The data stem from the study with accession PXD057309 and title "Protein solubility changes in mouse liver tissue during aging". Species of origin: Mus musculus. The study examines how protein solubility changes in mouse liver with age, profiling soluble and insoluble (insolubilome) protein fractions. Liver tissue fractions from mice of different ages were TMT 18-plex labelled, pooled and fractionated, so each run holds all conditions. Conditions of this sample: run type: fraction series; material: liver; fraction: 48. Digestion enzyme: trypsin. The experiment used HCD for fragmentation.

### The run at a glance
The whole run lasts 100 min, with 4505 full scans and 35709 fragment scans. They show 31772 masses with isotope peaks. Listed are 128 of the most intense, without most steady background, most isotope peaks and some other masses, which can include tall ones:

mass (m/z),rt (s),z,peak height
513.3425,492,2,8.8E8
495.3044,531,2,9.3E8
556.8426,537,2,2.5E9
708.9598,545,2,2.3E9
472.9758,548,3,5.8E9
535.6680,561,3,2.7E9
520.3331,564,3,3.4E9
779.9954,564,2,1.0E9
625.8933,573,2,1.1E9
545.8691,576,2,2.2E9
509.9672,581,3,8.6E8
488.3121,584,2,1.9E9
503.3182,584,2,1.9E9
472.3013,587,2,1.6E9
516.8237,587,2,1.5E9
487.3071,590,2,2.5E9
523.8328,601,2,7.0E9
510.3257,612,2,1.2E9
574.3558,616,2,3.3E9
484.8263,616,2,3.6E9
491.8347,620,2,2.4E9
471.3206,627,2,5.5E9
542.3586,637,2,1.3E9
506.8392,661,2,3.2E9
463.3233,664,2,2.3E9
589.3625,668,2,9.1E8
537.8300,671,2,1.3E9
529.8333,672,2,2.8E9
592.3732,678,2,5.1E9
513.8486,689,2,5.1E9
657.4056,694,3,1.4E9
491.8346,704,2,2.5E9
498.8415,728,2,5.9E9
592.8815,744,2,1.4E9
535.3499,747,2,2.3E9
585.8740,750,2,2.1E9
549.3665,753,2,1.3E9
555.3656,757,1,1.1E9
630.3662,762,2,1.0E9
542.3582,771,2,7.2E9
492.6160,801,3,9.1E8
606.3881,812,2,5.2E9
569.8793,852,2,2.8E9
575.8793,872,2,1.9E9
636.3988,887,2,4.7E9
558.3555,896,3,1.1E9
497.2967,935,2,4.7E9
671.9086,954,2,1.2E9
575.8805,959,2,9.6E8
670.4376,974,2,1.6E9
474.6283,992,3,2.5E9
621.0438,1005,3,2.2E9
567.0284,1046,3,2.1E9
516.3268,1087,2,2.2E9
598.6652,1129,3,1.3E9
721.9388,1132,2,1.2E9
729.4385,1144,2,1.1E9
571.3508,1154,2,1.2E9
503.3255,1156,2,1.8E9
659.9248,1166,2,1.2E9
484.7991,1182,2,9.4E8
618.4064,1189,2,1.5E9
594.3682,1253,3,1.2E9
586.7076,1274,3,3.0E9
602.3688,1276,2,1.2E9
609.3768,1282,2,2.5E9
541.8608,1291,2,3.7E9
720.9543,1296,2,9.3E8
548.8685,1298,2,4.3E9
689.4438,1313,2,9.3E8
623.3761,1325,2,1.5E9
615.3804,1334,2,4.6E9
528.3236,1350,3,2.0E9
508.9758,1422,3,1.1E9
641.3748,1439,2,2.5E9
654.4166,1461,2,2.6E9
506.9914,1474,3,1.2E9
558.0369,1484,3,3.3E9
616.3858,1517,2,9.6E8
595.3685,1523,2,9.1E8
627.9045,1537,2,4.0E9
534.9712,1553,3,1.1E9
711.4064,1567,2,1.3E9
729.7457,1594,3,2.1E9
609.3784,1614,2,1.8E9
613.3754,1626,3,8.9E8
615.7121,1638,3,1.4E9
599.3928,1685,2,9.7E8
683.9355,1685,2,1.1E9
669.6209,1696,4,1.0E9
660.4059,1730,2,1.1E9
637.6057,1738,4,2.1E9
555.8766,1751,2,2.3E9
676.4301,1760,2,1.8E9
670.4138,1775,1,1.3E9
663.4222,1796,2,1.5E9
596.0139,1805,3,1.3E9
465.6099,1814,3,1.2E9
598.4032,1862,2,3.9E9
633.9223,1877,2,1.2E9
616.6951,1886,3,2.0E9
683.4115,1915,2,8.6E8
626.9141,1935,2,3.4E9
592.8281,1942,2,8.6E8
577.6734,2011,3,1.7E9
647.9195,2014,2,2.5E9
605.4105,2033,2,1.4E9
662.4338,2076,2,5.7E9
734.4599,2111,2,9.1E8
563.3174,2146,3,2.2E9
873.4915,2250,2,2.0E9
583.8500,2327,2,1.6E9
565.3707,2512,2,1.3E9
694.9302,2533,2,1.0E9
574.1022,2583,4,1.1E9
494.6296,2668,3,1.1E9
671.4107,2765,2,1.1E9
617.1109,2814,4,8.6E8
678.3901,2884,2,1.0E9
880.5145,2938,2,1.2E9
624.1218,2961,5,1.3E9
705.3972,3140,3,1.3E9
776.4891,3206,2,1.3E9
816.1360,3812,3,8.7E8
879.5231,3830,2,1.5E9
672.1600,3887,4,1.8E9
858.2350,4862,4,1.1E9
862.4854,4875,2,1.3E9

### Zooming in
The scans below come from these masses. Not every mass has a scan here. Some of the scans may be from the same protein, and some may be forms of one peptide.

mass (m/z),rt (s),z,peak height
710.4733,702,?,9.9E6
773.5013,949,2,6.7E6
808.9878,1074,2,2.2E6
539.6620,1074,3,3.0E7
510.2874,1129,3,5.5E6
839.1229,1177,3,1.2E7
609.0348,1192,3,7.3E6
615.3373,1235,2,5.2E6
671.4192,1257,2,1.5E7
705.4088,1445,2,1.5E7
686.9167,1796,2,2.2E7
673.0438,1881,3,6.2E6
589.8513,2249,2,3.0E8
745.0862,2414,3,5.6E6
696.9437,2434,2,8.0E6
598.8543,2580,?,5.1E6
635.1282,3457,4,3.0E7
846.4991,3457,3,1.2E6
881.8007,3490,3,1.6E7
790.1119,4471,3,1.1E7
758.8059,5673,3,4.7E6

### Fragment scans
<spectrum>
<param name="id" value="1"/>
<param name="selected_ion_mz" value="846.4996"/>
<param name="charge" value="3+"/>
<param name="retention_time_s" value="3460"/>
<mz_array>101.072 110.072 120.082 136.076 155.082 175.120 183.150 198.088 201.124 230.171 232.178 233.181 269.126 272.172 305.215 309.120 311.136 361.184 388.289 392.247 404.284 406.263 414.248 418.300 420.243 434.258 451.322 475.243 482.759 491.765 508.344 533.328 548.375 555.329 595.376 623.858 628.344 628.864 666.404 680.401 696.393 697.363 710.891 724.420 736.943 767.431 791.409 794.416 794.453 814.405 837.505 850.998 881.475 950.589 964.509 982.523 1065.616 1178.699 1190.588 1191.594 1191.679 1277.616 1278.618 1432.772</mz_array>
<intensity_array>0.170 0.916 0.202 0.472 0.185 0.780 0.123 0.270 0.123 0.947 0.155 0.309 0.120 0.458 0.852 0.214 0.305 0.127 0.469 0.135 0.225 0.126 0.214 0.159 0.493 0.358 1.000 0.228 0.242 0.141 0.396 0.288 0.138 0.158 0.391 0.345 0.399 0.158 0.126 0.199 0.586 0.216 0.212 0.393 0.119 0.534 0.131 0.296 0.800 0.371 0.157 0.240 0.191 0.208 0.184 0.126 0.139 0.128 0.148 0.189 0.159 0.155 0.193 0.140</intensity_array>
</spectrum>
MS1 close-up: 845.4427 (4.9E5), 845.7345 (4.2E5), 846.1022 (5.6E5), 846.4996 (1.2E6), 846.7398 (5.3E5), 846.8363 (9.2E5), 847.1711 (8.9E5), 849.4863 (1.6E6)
Marked peaks: Q immonium at 101.072, H immonium at 110.072, cleaved tag at 305.215, a1 at 406.263, b1 at 434.258, y1 at 451.322, y2 at 508.344, y3 at 595.376, b5^2+ at 623.858, b6^2+ at 680.401, y4 at 724.420, b7^2+ at 736.943, b8^2+ at 794.453, b4 at 814.405, y5 at 837.505, b9^2+ at 850.998, y6 at 950.589, y7 at 1065.616, y8 at 1178.699
Proposed peptide: [TMTpro]-EQHDK[TMTpro]ILDLIESGK[TMTpro] (confident)

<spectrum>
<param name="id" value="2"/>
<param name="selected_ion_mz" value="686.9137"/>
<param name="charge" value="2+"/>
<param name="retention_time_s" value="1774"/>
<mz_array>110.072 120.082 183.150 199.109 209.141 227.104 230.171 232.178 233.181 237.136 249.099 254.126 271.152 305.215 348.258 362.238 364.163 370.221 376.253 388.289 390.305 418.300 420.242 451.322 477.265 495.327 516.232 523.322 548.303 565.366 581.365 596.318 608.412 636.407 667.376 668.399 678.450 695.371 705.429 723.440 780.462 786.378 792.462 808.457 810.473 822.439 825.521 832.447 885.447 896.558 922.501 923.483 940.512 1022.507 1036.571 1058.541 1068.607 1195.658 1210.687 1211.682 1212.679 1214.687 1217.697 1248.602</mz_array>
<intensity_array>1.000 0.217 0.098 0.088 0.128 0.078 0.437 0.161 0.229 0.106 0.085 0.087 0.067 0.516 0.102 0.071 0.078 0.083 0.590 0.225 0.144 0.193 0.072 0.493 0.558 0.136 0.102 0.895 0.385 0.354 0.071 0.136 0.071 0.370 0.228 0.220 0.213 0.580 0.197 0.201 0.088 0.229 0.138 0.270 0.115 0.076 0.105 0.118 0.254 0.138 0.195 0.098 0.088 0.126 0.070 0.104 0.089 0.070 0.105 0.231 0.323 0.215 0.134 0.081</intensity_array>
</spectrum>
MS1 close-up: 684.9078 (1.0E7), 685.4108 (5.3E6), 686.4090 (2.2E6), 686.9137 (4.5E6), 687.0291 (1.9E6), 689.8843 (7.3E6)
Marked peaks: F immonium at 120.082, cleaved tag at 305.215, b1 at 362.238, y1 at 451.322, b2 at 477.265, b3 at 548.303, y2 at 565.366, a4 at 667.376, y3 at 678.450, b4 at 695.371, a5 at 780.462, b5 at 808.457, y4 at 825.521, y5 at 896.558, b6 at 922.501
Proposed peptide: [TMTpro]-GDAFLNK[TMTpro] (confident)

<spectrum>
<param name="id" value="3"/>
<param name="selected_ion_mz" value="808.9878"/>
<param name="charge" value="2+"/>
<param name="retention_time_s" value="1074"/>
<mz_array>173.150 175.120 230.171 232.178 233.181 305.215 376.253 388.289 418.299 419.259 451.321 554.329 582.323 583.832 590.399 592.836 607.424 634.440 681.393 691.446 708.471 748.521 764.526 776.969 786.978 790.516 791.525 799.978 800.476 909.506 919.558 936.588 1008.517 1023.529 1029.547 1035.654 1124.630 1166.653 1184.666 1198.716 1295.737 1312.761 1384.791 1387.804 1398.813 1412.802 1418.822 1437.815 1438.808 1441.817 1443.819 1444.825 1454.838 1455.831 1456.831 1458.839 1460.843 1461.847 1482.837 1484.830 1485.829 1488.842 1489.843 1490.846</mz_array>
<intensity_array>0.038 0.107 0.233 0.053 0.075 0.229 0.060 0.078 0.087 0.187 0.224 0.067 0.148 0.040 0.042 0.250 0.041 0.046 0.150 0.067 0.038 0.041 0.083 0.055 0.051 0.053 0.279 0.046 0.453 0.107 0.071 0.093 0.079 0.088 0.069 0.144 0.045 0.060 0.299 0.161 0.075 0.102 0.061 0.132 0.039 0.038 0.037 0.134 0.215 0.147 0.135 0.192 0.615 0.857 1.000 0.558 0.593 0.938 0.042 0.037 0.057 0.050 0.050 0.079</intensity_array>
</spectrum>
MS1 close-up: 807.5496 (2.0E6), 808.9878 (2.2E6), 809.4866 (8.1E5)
Marked peaks: cleaved tag at 305.215, b1 at 419.259, y1 at 451.321, a2 at 554.329, b2 at 582.323, b7^2+ at 583.832, y2-NH3 at 590.399, y2 at 607.424, b3 at 681.393, y3-NH3 at 691.446, y3 at 708.471, y4-NH3 at 790.516, p-H2O^2+ at 799.978, p-NH3^2+ at 800.476, b5 at 909.506, y5-NH3 at 919.558, y5 at 936.588, y6 at 1035.654, b7 at 1166.653, y7 at 1198.716
Proposed peptide: [TMTpro]-NYVEVTRK[TMTpro] (confident)

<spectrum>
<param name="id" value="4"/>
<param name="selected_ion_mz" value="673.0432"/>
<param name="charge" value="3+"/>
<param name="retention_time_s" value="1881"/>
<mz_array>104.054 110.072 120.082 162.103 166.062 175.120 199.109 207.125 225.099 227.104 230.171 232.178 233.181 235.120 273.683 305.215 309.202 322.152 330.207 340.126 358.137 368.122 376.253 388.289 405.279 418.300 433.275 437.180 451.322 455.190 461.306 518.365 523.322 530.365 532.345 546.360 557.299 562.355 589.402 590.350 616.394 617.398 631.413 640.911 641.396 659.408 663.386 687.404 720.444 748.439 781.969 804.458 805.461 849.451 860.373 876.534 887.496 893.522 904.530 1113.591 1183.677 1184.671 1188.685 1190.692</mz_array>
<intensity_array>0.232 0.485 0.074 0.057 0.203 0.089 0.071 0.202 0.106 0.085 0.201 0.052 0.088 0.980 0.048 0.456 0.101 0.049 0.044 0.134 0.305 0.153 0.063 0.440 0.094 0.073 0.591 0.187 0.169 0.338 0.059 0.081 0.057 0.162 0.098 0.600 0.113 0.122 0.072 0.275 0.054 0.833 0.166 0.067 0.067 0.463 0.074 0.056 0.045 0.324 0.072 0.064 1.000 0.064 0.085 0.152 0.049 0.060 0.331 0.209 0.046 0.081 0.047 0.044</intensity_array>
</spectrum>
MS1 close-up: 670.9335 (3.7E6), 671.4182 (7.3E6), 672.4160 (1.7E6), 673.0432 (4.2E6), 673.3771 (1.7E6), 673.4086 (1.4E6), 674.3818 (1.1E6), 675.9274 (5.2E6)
Marked peaks: M immonium at 104.054, H immonium at 110.072, int PE-CO at 199.109, int PH-CO at 207.125, int HS at 225.099, int PE at 227.104, int PH at 235.120, cleaved tag at 305.215, int PHS at 322.152, y3-H2O at 340.126, y3 at 358.137, a1 at 405.279, b1 at 433.275, y4-H2O at 437.180, y4 at 455.190, a2 at 518.365, int K[TMTpro]P at 530.365, b2 at 546.360, y7^2+ at 557.299, int EK[TMTpro] at 562.355, a3 at 589.402, b3 at 617.398, int PEK[TMTpro]-H2O at 641.396, int PEK[TMTpro] at 659.408, a4 at 720.444, b4 at 748.439, b9^2+ at 781.969, b5 at 805.461, a6 at 876.534, y5 at 887.496, int PEK[TMTpro]PH at 893.522, b6 at 904.530, y7 at 1113.591
Proposed peptide: [TMTpro]-QLAMGVPEK[TMTpro]PHSD (confident)

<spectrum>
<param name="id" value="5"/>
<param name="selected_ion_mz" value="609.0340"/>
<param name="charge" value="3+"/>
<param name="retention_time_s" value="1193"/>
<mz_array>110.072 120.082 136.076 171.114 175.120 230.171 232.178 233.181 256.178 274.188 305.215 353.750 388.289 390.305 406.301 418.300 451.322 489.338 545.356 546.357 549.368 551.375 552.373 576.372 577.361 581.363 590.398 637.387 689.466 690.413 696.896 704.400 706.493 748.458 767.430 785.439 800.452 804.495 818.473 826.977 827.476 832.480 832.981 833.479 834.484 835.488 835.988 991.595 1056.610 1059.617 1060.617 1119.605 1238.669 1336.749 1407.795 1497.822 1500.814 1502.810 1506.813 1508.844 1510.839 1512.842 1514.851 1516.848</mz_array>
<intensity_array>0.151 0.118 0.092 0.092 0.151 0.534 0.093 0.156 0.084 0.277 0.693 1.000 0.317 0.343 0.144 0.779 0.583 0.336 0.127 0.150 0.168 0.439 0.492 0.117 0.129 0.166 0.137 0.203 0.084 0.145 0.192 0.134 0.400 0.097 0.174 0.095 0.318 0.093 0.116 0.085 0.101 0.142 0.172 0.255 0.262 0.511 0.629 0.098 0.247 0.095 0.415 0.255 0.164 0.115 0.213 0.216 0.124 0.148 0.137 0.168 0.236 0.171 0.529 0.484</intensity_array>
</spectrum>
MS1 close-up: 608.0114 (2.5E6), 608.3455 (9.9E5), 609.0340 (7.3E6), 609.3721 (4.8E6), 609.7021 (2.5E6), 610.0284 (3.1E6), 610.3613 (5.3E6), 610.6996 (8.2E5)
Marked peaks: cleaved tag at 305.215, y3^2+ at 353.750, a1 at 390.305, b1 at 418.300, y1 at 451.322, b2 at 489.338, b3 at 576.372, y2-NH3 at 590.398, y3-NH3 at 689.466, b4 at 690.413, y10^2+ at 704.400, y3 at 706.493, y4-NH3 at 804.495, b5 at 818.473, b8 at 1119.605, y9 at 1336.749, y10 at 1407.795
Proposed peptide: [TMTpro]-IASNQSVDVRK[TMTpro] (confident)

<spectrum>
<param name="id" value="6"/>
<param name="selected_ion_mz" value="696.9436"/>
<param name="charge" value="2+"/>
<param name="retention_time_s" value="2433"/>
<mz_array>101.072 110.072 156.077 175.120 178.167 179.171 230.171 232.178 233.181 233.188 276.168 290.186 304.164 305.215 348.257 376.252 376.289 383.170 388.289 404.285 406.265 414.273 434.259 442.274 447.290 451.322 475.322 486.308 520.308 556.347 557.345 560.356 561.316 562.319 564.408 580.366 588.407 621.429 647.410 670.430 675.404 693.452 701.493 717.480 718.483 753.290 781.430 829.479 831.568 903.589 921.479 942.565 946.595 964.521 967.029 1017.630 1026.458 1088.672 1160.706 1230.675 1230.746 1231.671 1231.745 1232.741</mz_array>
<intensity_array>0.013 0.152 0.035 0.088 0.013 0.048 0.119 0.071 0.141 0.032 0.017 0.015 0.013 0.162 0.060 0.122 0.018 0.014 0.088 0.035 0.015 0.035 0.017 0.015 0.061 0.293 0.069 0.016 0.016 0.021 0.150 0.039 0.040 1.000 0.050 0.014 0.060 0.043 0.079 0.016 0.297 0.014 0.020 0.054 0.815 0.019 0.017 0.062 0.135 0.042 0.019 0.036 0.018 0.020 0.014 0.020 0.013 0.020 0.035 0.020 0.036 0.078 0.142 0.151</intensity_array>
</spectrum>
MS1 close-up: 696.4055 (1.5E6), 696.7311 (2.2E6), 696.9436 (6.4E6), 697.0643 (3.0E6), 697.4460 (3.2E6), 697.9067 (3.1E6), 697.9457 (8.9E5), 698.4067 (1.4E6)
Marked peaks: cleaved tag at 305.215, a1 at 348.257, b1 at 376.252, b2 at 447.290, y1 at 451.322, b3 at 562.319, y2 at 564.408, y3 at 621.429, a4 at 647.410, b4 at 675.404, y4 at 718.483, b6 at 829.479, y5 at 831.568, b7 at 942.565, y6 at 946.595, y7 at 1017.630
Proposed peptide: [TMTpro]-AADIPGLK[TMTpro] (confident)

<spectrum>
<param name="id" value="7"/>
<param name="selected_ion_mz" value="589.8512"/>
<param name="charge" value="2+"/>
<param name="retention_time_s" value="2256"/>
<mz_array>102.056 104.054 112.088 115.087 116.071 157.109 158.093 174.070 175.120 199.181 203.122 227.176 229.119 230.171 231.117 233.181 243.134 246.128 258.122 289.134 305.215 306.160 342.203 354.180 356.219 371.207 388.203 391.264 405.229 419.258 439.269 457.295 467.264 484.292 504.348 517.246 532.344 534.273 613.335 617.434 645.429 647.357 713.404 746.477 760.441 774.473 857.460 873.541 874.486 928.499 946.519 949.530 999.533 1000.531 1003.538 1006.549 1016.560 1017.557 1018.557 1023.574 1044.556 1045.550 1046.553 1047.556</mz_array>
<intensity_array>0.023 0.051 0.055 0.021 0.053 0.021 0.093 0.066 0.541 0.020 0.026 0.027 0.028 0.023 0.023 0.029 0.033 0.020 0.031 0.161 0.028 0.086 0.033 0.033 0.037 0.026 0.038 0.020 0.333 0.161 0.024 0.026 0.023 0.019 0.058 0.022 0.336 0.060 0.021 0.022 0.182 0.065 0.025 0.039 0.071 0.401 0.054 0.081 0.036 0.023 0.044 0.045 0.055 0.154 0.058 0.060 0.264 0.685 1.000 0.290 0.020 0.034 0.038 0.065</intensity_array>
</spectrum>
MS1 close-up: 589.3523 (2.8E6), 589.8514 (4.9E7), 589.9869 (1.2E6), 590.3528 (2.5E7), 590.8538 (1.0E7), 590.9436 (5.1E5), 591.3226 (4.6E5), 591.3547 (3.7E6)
Marked peaks: E immonium at 102.056, M immonium at 104.054, R-NH3 immonium at 112.088, y1-H2O at 157.109, y1-NH3 at 158.093, y1 at 175.120, int LI-CO at 199.181, int VM-CO at 203.122, int LI at 227.176, int EV at 229.119, int VM at 231.117, int IE at 243.134, y2-NH3 at 289.134, cleaved tag at 305.215, y2 at 306.160, int IEV at 342.203, int LIE at 356.219, y3-NH3 at 388.203, a1 at 391.264, y3 at 405.229, b1 at 419.258, a2 at 504.348, y4-NH3 at 517.246, b2 at 532.344, y4 at 534.273, a3 at 617.434, b3 at 645.429, y5 at 647.357, a4 at 746.477, y6 at 760.441, b4 at 774.473, b5 at 873.541
Proposed peptide: [TMTpro]-NLIEVMR (confident)

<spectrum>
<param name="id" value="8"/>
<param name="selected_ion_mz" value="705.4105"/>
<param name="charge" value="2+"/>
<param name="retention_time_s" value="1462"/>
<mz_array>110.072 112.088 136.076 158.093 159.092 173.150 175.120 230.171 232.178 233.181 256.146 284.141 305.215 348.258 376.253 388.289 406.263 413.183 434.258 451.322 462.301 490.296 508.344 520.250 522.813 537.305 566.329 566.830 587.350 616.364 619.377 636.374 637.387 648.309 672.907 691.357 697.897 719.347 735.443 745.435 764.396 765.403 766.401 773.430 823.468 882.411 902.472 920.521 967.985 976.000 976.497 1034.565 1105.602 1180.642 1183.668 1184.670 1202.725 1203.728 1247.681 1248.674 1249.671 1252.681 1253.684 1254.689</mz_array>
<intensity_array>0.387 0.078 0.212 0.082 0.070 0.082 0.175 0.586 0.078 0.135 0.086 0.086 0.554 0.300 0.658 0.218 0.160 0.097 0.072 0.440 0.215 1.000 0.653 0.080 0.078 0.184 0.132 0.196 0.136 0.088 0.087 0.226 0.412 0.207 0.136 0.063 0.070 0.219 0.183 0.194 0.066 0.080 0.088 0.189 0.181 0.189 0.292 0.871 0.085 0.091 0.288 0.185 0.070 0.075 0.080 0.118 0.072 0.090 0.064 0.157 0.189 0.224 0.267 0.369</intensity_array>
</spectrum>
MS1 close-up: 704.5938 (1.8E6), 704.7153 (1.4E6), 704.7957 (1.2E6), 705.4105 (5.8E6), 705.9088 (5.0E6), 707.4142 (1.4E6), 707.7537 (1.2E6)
Marked peaks: W immonium at 159.092, int PW-CO at 256.146, int PW at 284.141, cleaved tag at 305.215, a1 at 348.258, b1 at 376.253, int PWE at 413.183, y1 at 451.322, a2 at 462.301, b2 at 490.296, y2 at 508.344, b3 at 587.350, y3-H2O at 619.377, y3 at 637.387, a4 at 745.435, b4 at 773.430, y4 at 823.468, b5 at 902.472, y5 at 920.521, y6 at 1034.565
Proposed peptide: [TMTpro]-ANPWEGK[TMTpro] (confident)

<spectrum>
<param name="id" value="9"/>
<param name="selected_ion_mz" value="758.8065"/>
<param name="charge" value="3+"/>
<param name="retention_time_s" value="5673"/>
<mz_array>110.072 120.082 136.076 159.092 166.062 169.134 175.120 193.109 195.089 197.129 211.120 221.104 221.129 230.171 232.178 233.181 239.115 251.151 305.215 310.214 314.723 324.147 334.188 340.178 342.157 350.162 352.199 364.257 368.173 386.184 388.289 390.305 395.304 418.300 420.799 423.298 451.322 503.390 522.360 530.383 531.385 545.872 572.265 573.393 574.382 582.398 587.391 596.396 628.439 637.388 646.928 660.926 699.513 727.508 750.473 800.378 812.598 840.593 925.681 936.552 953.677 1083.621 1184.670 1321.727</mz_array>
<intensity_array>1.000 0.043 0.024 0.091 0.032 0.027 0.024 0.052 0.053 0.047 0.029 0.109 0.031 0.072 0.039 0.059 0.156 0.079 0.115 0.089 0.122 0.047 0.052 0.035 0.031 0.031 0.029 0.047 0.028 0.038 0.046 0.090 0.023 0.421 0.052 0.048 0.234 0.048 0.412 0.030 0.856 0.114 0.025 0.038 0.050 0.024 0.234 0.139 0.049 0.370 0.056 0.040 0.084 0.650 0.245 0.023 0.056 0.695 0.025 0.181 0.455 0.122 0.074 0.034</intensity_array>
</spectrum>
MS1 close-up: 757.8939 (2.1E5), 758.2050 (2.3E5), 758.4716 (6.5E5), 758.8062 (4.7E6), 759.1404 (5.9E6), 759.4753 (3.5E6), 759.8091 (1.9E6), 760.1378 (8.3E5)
Marked peaks: H immonium at 110.072, F immonium at 120.082, W immonium at 159.092, int PV-CO at 169.134, int PV at 197.129, int HT-CO at 211.120, int HT-H2O at 221.104, int HT at 239.115, int IH at 251.151, cleaved tag at 305.215, int LPV at 310.214, int IHT-H2O at 334.188, int IHT at 352.199, int HTF-H2O at 368.173, int HTF at 386.184, a1 at 390.305, b1 at 418.300, int LPVL at 423.298, y1 at 451.322, a2 at 503.390, y2 at 522.360, b2 at 531.385, b7^2+ at 545.872, int HTFW at 572.265, b8-H2O^2+ at 587.391, b8^2+ at 596.396, b3 at 628.439, y3 at 637.388, b9-H2O^2+ at 660.926, a4 at 699.513, b4 at 727.508, y4 at 750.473, a5 at 812.598, b5 at 840.593, a6 at 925.681, y5 at 936.552, b6 at 953.677, y6 at 1083.621, y7 at 1184.670, y8 at 1321.727
Proposed peptide: [TMTpro]-LLPVLIHTFWIDAK[TMTpro] (confident)

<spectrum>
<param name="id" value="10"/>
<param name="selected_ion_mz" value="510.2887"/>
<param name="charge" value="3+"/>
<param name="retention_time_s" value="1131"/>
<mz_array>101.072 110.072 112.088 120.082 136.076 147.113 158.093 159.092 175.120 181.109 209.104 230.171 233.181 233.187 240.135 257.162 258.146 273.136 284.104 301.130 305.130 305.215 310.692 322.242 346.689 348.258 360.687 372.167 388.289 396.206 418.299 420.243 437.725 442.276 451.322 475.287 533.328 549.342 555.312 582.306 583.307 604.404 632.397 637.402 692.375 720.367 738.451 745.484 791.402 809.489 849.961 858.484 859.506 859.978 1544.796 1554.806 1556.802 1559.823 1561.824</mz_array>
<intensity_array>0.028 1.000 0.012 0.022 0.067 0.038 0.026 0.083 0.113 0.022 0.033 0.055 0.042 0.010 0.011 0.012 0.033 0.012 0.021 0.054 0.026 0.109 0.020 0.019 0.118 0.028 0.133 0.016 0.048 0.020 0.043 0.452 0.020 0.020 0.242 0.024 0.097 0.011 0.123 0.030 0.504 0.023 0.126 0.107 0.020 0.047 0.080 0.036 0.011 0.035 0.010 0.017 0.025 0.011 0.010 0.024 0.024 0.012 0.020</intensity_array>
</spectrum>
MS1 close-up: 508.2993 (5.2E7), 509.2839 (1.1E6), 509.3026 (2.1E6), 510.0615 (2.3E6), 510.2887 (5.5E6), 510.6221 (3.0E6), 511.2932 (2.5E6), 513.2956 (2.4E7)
Marked peaks: H immonium at 110.072, Y immonium at 136.076, W immonium at 159.092, int HA-CO at 181.109, int HA at 209.104, int YH-CO at 273.136, int YH at 301.130, cleaved tag at 305.215, y2-NH3^2+ at 310.692, b3^2+ at 360.687, int YHA at 372.167, b4^2+ at 396.206, b1 at 420.243, b5-H2O^2+ at 437.725, y1 at 451.322, y6^2+ at 555.312, b2 at 583.307, y2 at 637.402, a3 at 692.375, b3 at 720.367, y3 at 738.451, b4 at 791.402, y4 at 809.489
Proposed peptide: [TMTpro]-DYHATWK[TMTpro] (confident)

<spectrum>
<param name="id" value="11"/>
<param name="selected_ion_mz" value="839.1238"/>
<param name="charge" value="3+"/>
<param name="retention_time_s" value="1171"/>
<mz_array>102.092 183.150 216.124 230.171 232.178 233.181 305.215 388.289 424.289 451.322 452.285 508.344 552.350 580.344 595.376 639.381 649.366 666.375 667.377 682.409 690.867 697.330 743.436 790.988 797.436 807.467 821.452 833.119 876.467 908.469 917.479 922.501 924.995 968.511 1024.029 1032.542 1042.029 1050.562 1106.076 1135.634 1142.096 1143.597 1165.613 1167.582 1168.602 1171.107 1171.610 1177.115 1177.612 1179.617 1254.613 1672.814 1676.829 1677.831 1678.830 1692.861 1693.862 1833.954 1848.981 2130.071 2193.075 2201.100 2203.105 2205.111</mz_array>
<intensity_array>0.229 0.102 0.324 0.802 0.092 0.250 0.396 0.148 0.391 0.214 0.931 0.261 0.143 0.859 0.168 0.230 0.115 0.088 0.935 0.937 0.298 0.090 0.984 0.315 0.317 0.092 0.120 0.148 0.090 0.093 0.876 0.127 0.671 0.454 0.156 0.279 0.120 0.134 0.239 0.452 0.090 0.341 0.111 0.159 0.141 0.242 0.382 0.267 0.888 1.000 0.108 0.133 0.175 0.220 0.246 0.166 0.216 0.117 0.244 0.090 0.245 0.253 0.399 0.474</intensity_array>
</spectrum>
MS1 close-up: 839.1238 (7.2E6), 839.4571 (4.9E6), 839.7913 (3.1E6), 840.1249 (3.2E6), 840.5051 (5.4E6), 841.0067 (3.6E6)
Marked peaks: cleaved tag at 305.215, a1 at 424.289, y1 at 451.322, b1 at 452.285, y2 at 508.344, a2 at 552.350, b2 at 580.344, y3 at 595.376, a3 at 639.381, b3-H2O at 649.366, b3 at 667.377, y4 at 682.409, b10^2+ at 690.867, y5 at 797.436, b5 at 821.452, p-H2O^3+ at 833.119, y14^2+ at 876.467, y6-NH3 at 908.469, b14^2+ at 917.479, b6 at 922.501, y15^2+ at 924.995, y16^2+ at 968.511, y17^2+ at 1032.542, b7 at 1050.562, y8 at 1135.634, b14 at 1833.954, y15 at 1848.981
Proposed peptide: [TMTpro]-FQSPGTQSSRPIQDSSGK[TMTpro] (confident)

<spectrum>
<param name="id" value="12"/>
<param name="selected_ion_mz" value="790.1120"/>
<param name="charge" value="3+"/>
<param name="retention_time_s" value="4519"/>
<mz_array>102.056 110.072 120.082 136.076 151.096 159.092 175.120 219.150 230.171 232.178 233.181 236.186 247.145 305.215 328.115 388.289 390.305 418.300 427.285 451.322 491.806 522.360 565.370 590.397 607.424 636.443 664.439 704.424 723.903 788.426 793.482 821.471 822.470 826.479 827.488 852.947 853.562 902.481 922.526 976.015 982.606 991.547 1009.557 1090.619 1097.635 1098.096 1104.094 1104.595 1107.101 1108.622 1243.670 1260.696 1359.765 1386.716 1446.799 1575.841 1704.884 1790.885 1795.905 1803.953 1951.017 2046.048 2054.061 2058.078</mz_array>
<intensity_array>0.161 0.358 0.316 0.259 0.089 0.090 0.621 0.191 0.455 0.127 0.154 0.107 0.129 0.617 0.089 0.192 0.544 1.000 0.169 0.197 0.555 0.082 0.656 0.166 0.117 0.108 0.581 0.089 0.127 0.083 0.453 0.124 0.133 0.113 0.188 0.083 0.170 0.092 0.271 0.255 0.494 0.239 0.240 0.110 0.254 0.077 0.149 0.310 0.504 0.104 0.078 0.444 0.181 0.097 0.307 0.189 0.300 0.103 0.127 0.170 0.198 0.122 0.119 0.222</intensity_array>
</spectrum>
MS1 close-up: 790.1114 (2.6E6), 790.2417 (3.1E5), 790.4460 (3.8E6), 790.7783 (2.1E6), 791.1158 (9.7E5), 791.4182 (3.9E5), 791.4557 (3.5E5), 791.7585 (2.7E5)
Marked peaks: E immonium at 102.056, F immonium at 120.082, Y immonium at 136.076, y1 at 175.120, int FV-CO at 219.150, int FV at 247.145, cleaved tag at 305.215, a1 at 390.305, b1 at 418.300, y4^2+ at 427.285, y5^2+ at 491.806, b2 at 565.370, y2-NH3 at 590.397, y2 at 607.424, a3 at 636.443, b3 at 664.439, y9^2+ at 723.903, y10^2+ at 788.426, b4 at 793.482, y11^2+ at 852.947, y4 at 853.562, y12^2+ at 902.481, b5 at 922.526, y13^2+ at 976.015, y5 at 982.606, b6-H2O at 991.547, b6 at 1009.557, b7-H2O at 1090.619, y6 at 1097.635, b7 at 1108.622, y7-NH3 at 1243.670, y7 at 1260.696, y8 at 1359.765, b9 at 1386.716, y9 at 1446.799, y10 at 1575.841, y11 at 1704.884, y12 at 1803.953, y13 at 1951.017
Proposed peptide: [TMTpro]-IFVEESVYDEFVK[TMTpro]R (confident)

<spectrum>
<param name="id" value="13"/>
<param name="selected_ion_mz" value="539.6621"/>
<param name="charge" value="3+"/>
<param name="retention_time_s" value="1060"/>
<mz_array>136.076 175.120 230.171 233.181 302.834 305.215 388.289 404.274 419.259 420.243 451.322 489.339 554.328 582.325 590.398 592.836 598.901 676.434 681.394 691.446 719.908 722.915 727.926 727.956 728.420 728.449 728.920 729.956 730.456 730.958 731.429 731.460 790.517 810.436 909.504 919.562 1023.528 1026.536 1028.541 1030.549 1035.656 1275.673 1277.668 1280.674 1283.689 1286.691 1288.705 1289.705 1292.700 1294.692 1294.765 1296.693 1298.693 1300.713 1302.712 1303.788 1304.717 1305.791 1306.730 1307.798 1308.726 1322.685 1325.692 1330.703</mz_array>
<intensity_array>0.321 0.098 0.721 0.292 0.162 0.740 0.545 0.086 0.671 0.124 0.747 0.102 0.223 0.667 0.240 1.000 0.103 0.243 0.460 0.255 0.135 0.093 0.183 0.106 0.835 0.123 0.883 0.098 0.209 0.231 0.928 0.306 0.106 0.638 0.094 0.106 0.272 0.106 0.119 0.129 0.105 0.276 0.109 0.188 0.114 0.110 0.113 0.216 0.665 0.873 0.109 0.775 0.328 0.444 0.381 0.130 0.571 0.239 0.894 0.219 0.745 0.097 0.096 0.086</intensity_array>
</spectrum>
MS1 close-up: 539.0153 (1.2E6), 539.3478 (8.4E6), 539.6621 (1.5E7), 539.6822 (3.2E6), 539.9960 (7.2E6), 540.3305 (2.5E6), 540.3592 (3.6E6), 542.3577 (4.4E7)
Same neutral mass as scan 3, in a different charge state and at about the same time. Recurring here: scan 3's b1, b2, b3, b5, y1 and y6.
Marked peaks: Y immonium at 136.076, cleaved tag at 305.215, y4^2+ at 404.274, b1 at 419.259, y1 at 451.322, a2 at 554.328, b2 at 582.325, y2-NH3 at 590.398, b3 at 681.394, y3-NH3 at 691.446, y4-NH3 at 790.517, b4 at 810.436, b5 at 909.504, y5-NH3 at 919.562, y6 at 1035.656
Proposed peptide: [TMTpro]-NYVEVTRK[TMTpro] (confident)

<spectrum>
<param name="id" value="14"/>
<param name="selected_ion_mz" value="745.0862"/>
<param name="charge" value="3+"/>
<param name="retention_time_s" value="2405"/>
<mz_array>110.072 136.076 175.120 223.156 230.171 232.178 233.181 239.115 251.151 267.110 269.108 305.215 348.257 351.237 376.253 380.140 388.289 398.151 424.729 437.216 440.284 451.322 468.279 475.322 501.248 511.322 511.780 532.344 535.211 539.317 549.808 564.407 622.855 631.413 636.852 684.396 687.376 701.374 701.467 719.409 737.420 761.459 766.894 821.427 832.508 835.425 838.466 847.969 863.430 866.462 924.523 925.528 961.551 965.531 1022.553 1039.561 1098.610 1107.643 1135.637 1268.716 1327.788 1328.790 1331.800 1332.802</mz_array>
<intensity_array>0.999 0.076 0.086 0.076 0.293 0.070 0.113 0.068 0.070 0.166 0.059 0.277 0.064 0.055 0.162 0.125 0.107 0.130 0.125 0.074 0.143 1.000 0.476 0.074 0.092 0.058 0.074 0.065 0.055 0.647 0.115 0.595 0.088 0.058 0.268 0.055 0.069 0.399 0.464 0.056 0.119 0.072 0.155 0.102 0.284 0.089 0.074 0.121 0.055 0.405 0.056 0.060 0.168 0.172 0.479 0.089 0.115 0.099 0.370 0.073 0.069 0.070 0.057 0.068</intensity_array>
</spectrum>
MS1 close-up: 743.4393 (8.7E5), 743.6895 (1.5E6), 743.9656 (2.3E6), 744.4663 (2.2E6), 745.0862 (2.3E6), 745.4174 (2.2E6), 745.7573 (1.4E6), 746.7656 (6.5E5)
Marked peaks: H immonium at 110.072, Y immonium at 136.076, int LH-CO at 223.156, int HE-CO at 239.115, int LH at 251.151, int HE at 267.110, int MH at 269.108, cleaved tag at 305.215, y3^2+ at 351.237, int HEM-H2O at 380.140, int HEM at 398.151, int GLHE at 437.216, a1 at 440.284, y1 at 451.322, b1 at 468.279, a2 at 511.322, int HEMH at 535.211, b2 at 539.317, y6^2+ at 549.808, y2 at 564.407, b9^2+ at 636.852, y9^2+ at 684.396, b10^2+ at 701.374, y3 at 701.467, b4-H2O at 719.409, b4 at 737.420, b11^2+ at 766.894, y4 at 832.508, b12^2+ at 835.425, a5 at 838.466, y12^2+ at 847.969, b5 at 866.462, y5 at 961.551, b6 at 965.531, b7 at 1022.553, y6 at 1098.610, a8 at 1107.643, b8 at 1135.637, y8 at 1268.716
Proposed peptide: [TMTpro]-YAPTEVGLHEMHIK[TMTpro] (confident)

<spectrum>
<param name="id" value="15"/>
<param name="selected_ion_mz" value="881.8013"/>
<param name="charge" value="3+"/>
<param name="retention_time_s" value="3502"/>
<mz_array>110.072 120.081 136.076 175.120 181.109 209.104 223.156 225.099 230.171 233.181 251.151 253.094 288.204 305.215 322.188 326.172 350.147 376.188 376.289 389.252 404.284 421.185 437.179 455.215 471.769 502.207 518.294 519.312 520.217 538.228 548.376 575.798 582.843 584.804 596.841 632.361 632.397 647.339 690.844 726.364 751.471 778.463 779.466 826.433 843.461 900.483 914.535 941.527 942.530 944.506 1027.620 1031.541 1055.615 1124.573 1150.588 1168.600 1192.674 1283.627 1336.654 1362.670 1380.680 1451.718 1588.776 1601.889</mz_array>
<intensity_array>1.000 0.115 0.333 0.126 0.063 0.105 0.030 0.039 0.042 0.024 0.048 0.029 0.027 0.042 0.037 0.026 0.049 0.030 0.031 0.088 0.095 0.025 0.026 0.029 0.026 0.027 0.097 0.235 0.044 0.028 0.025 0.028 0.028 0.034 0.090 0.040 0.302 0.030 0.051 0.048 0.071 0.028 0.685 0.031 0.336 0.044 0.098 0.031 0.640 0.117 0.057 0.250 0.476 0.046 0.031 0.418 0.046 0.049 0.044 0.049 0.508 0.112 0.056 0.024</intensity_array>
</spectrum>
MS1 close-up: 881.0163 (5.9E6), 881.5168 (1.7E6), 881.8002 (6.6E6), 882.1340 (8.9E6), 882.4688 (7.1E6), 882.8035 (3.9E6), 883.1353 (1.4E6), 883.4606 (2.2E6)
Marked peaks: H immonium at 110.072, F immonium at 120.081, Y immonium at 136.076, y1 at 175.120, int HA-CO at 181.109, int HA at 209.104, int LH-CO at 223.156, int HS at 225.099, int LH at 251.151, int DH at 253.094, y2 at 288.204, cleaved tag at 305.215, int LHA at 322.188, int PVE at 326.172, int PDH at 350.147, int DLF at 376.188, a1 at 376.289, y3 at 389.252, b1 at 404.284, int HAPD at 421.185, int PDHS at 437.179, int PVEE at 455.215, y4 at 518.294, b2 at 519.312, int PDHST at 538.228, y10-H2O^2+ at 575.798, y10^2+ at 584.804, b7^2+ at 596.841, b8^2+ at 632.361, b3 at 632.397, y5 at 647.339, y12^2+ at 690.844, y13^2+ at 726.364, a4 at 751.471, b4 at 779.466, y7-NH3 at 826.433, y7 at 843.461, a5 at 914.535, b5 at 942.530, y8 at 944.506, a6 at 1027.620, y9 at 1031.541, b6 at 1055.615, y10-H2O at 1150.588, y10 at 1168.600, b7 at 1192.674, y11 at 1283.627, y12-H2O at 1362.670, y12 at 1380.680, y13 at 1451.718, y14 at 1588.776
Proposed peptide: [TMTpro]-VDLFYLHAPDHSTPVEETLR (confident)

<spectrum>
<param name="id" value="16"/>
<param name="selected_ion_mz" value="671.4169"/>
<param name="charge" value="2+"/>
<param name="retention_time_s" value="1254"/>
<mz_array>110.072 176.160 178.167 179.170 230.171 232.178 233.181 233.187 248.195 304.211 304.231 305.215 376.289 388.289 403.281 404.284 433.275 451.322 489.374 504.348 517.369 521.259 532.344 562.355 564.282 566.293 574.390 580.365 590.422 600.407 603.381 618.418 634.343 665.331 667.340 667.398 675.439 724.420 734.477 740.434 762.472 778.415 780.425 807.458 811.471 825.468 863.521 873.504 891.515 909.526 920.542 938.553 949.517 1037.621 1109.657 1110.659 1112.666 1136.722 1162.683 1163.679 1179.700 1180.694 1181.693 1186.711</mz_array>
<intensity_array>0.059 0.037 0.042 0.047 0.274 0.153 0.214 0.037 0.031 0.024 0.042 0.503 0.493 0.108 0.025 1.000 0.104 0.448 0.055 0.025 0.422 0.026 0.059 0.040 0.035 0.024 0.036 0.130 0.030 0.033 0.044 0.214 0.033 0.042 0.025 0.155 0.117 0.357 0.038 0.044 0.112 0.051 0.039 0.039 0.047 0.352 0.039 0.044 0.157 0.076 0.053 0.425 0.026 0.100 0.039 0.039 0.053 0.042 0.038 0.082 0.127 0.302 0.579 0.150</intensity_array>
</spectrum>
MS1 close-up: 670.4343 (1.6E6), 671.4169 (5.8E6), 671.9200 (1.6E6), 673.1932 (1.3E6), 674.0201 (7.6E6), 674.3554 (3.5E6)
Marked peaks: cleaved tag at 305.215, a1 at 376.289, b1 at 404.284, y1 at 451.322, a2 at 489.374, b2 at 517.369, y2-H2O at 562.355, y2 at 580.365, a3 at 590.422, b3-H2O at 600.407, b3 at 618.418, y3 at 667.398, b4 at 675.439, y4 at 724.420, a5 at 734.477, b5 at 762.472, y5-H2O at 807.458, y5 at 825.468, a6 at 863.521, b6-H2O at 873.504, b6 at 891.515, y6-H2O at 920.542, y6 at 938.553
Proposed peptide: [TMTpro]-VLTGSEK[TMTpro] (confident)

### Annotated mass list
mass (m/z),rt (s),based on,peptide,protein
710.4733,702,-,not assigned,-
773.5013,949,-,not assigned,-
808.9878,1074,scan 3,[TMTpro]-NYVEVTRK[TMTpro],Mtx1
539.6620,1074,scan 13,[TMTpro]-NYVEVTRK[TMTpro],Mtx1
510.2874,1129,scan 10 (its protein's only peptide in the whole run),[TMTpro]-DYHATWK[TMTpro],Arhgap5 (rests on one peptide)
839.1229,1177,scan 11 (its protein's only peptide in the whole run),[TMTpro]-FQSPGTQSSRPIQDSSGK[TMTpro],Aldh16a1 (rests on one peptide)
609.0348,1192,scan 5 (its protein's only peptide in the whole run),[TMTpro]-IASNQSVDVRK[TMTpro],Polyprotein (F8TZM4) (rests on one peptide)
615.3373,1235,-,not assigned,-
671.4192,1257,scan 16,[TMTpro]-VLTGSEK[TMTpro],Abca1
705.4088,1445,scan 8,[TMTpro]-ANPWEGK[TMTpro],Akr7a2
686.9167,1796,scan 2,[TMTpro]-GDAFLNK[TMTpro],Abca1
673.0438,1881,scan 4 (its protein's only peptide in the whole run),[TMTpro]-QLAMGVPEK[TMTpro]PHSD,Insig1 (rests on one peptide)
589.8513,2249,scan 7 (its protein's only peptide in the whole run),[TMTpro]-NLIEVMR,Samm50 (rests on one peptide)
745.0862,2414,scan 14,[TMTpro]-YAPTEVGLHEMHIK[TMTpro],Flnb
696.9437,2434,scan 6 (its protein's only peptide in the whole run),[TMTpro]-AADIPGLK[TMTpro],Tnc (rests on one peptide)
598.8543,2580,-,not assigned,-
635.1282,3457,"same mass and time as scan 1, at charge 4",[TMTpro]-EQHDK[TMTpro]ILDLIESGK[TMTpro],Aldh1a1
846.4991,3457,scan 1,[TMTpro]-EQHDK[TMTpro]ILDLIESGK[TMTpro],Aldh1a1
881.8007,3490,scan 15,[TMTpro]-VDLFYLHAPDHSTPVEETLR,Akr7a2
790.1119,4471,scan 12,[TMTpro]-IFVEESVYDEFVK[TMTpro]R,Aldh1a1
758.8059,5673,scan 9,[TMTpro]-LLPVLIHTFWIDAK[TMTpro],Mtx1

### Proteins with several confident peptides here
- Scans 1 and 12: 2 peptides of Aldehyde dehydrogenase 1A1 (Aldh1a1, P24549). These scans cover residues 309-322 and 349-362 of its 501 residues.
- Scans 2 and 16: 2 peptides of Phospholipid-transporting ATPase ABCA1 (Abca1, P41233). These scans cover residues 607-613 and 1968-1974 of its 2261 residues.
- Scans 3, 9 and 13: 2 peptides of Metaxin-1 (Mtx1, P47802). These scans cover residues 104-125 of its 317 residues.
- Scans 8 and 15: 2 peptides of Aflatoxin B1 aldehyde reductase member 2 (Akr7a2, Q8CG76). These scans cover residues 114-120 and 143-162 of its 367 residues.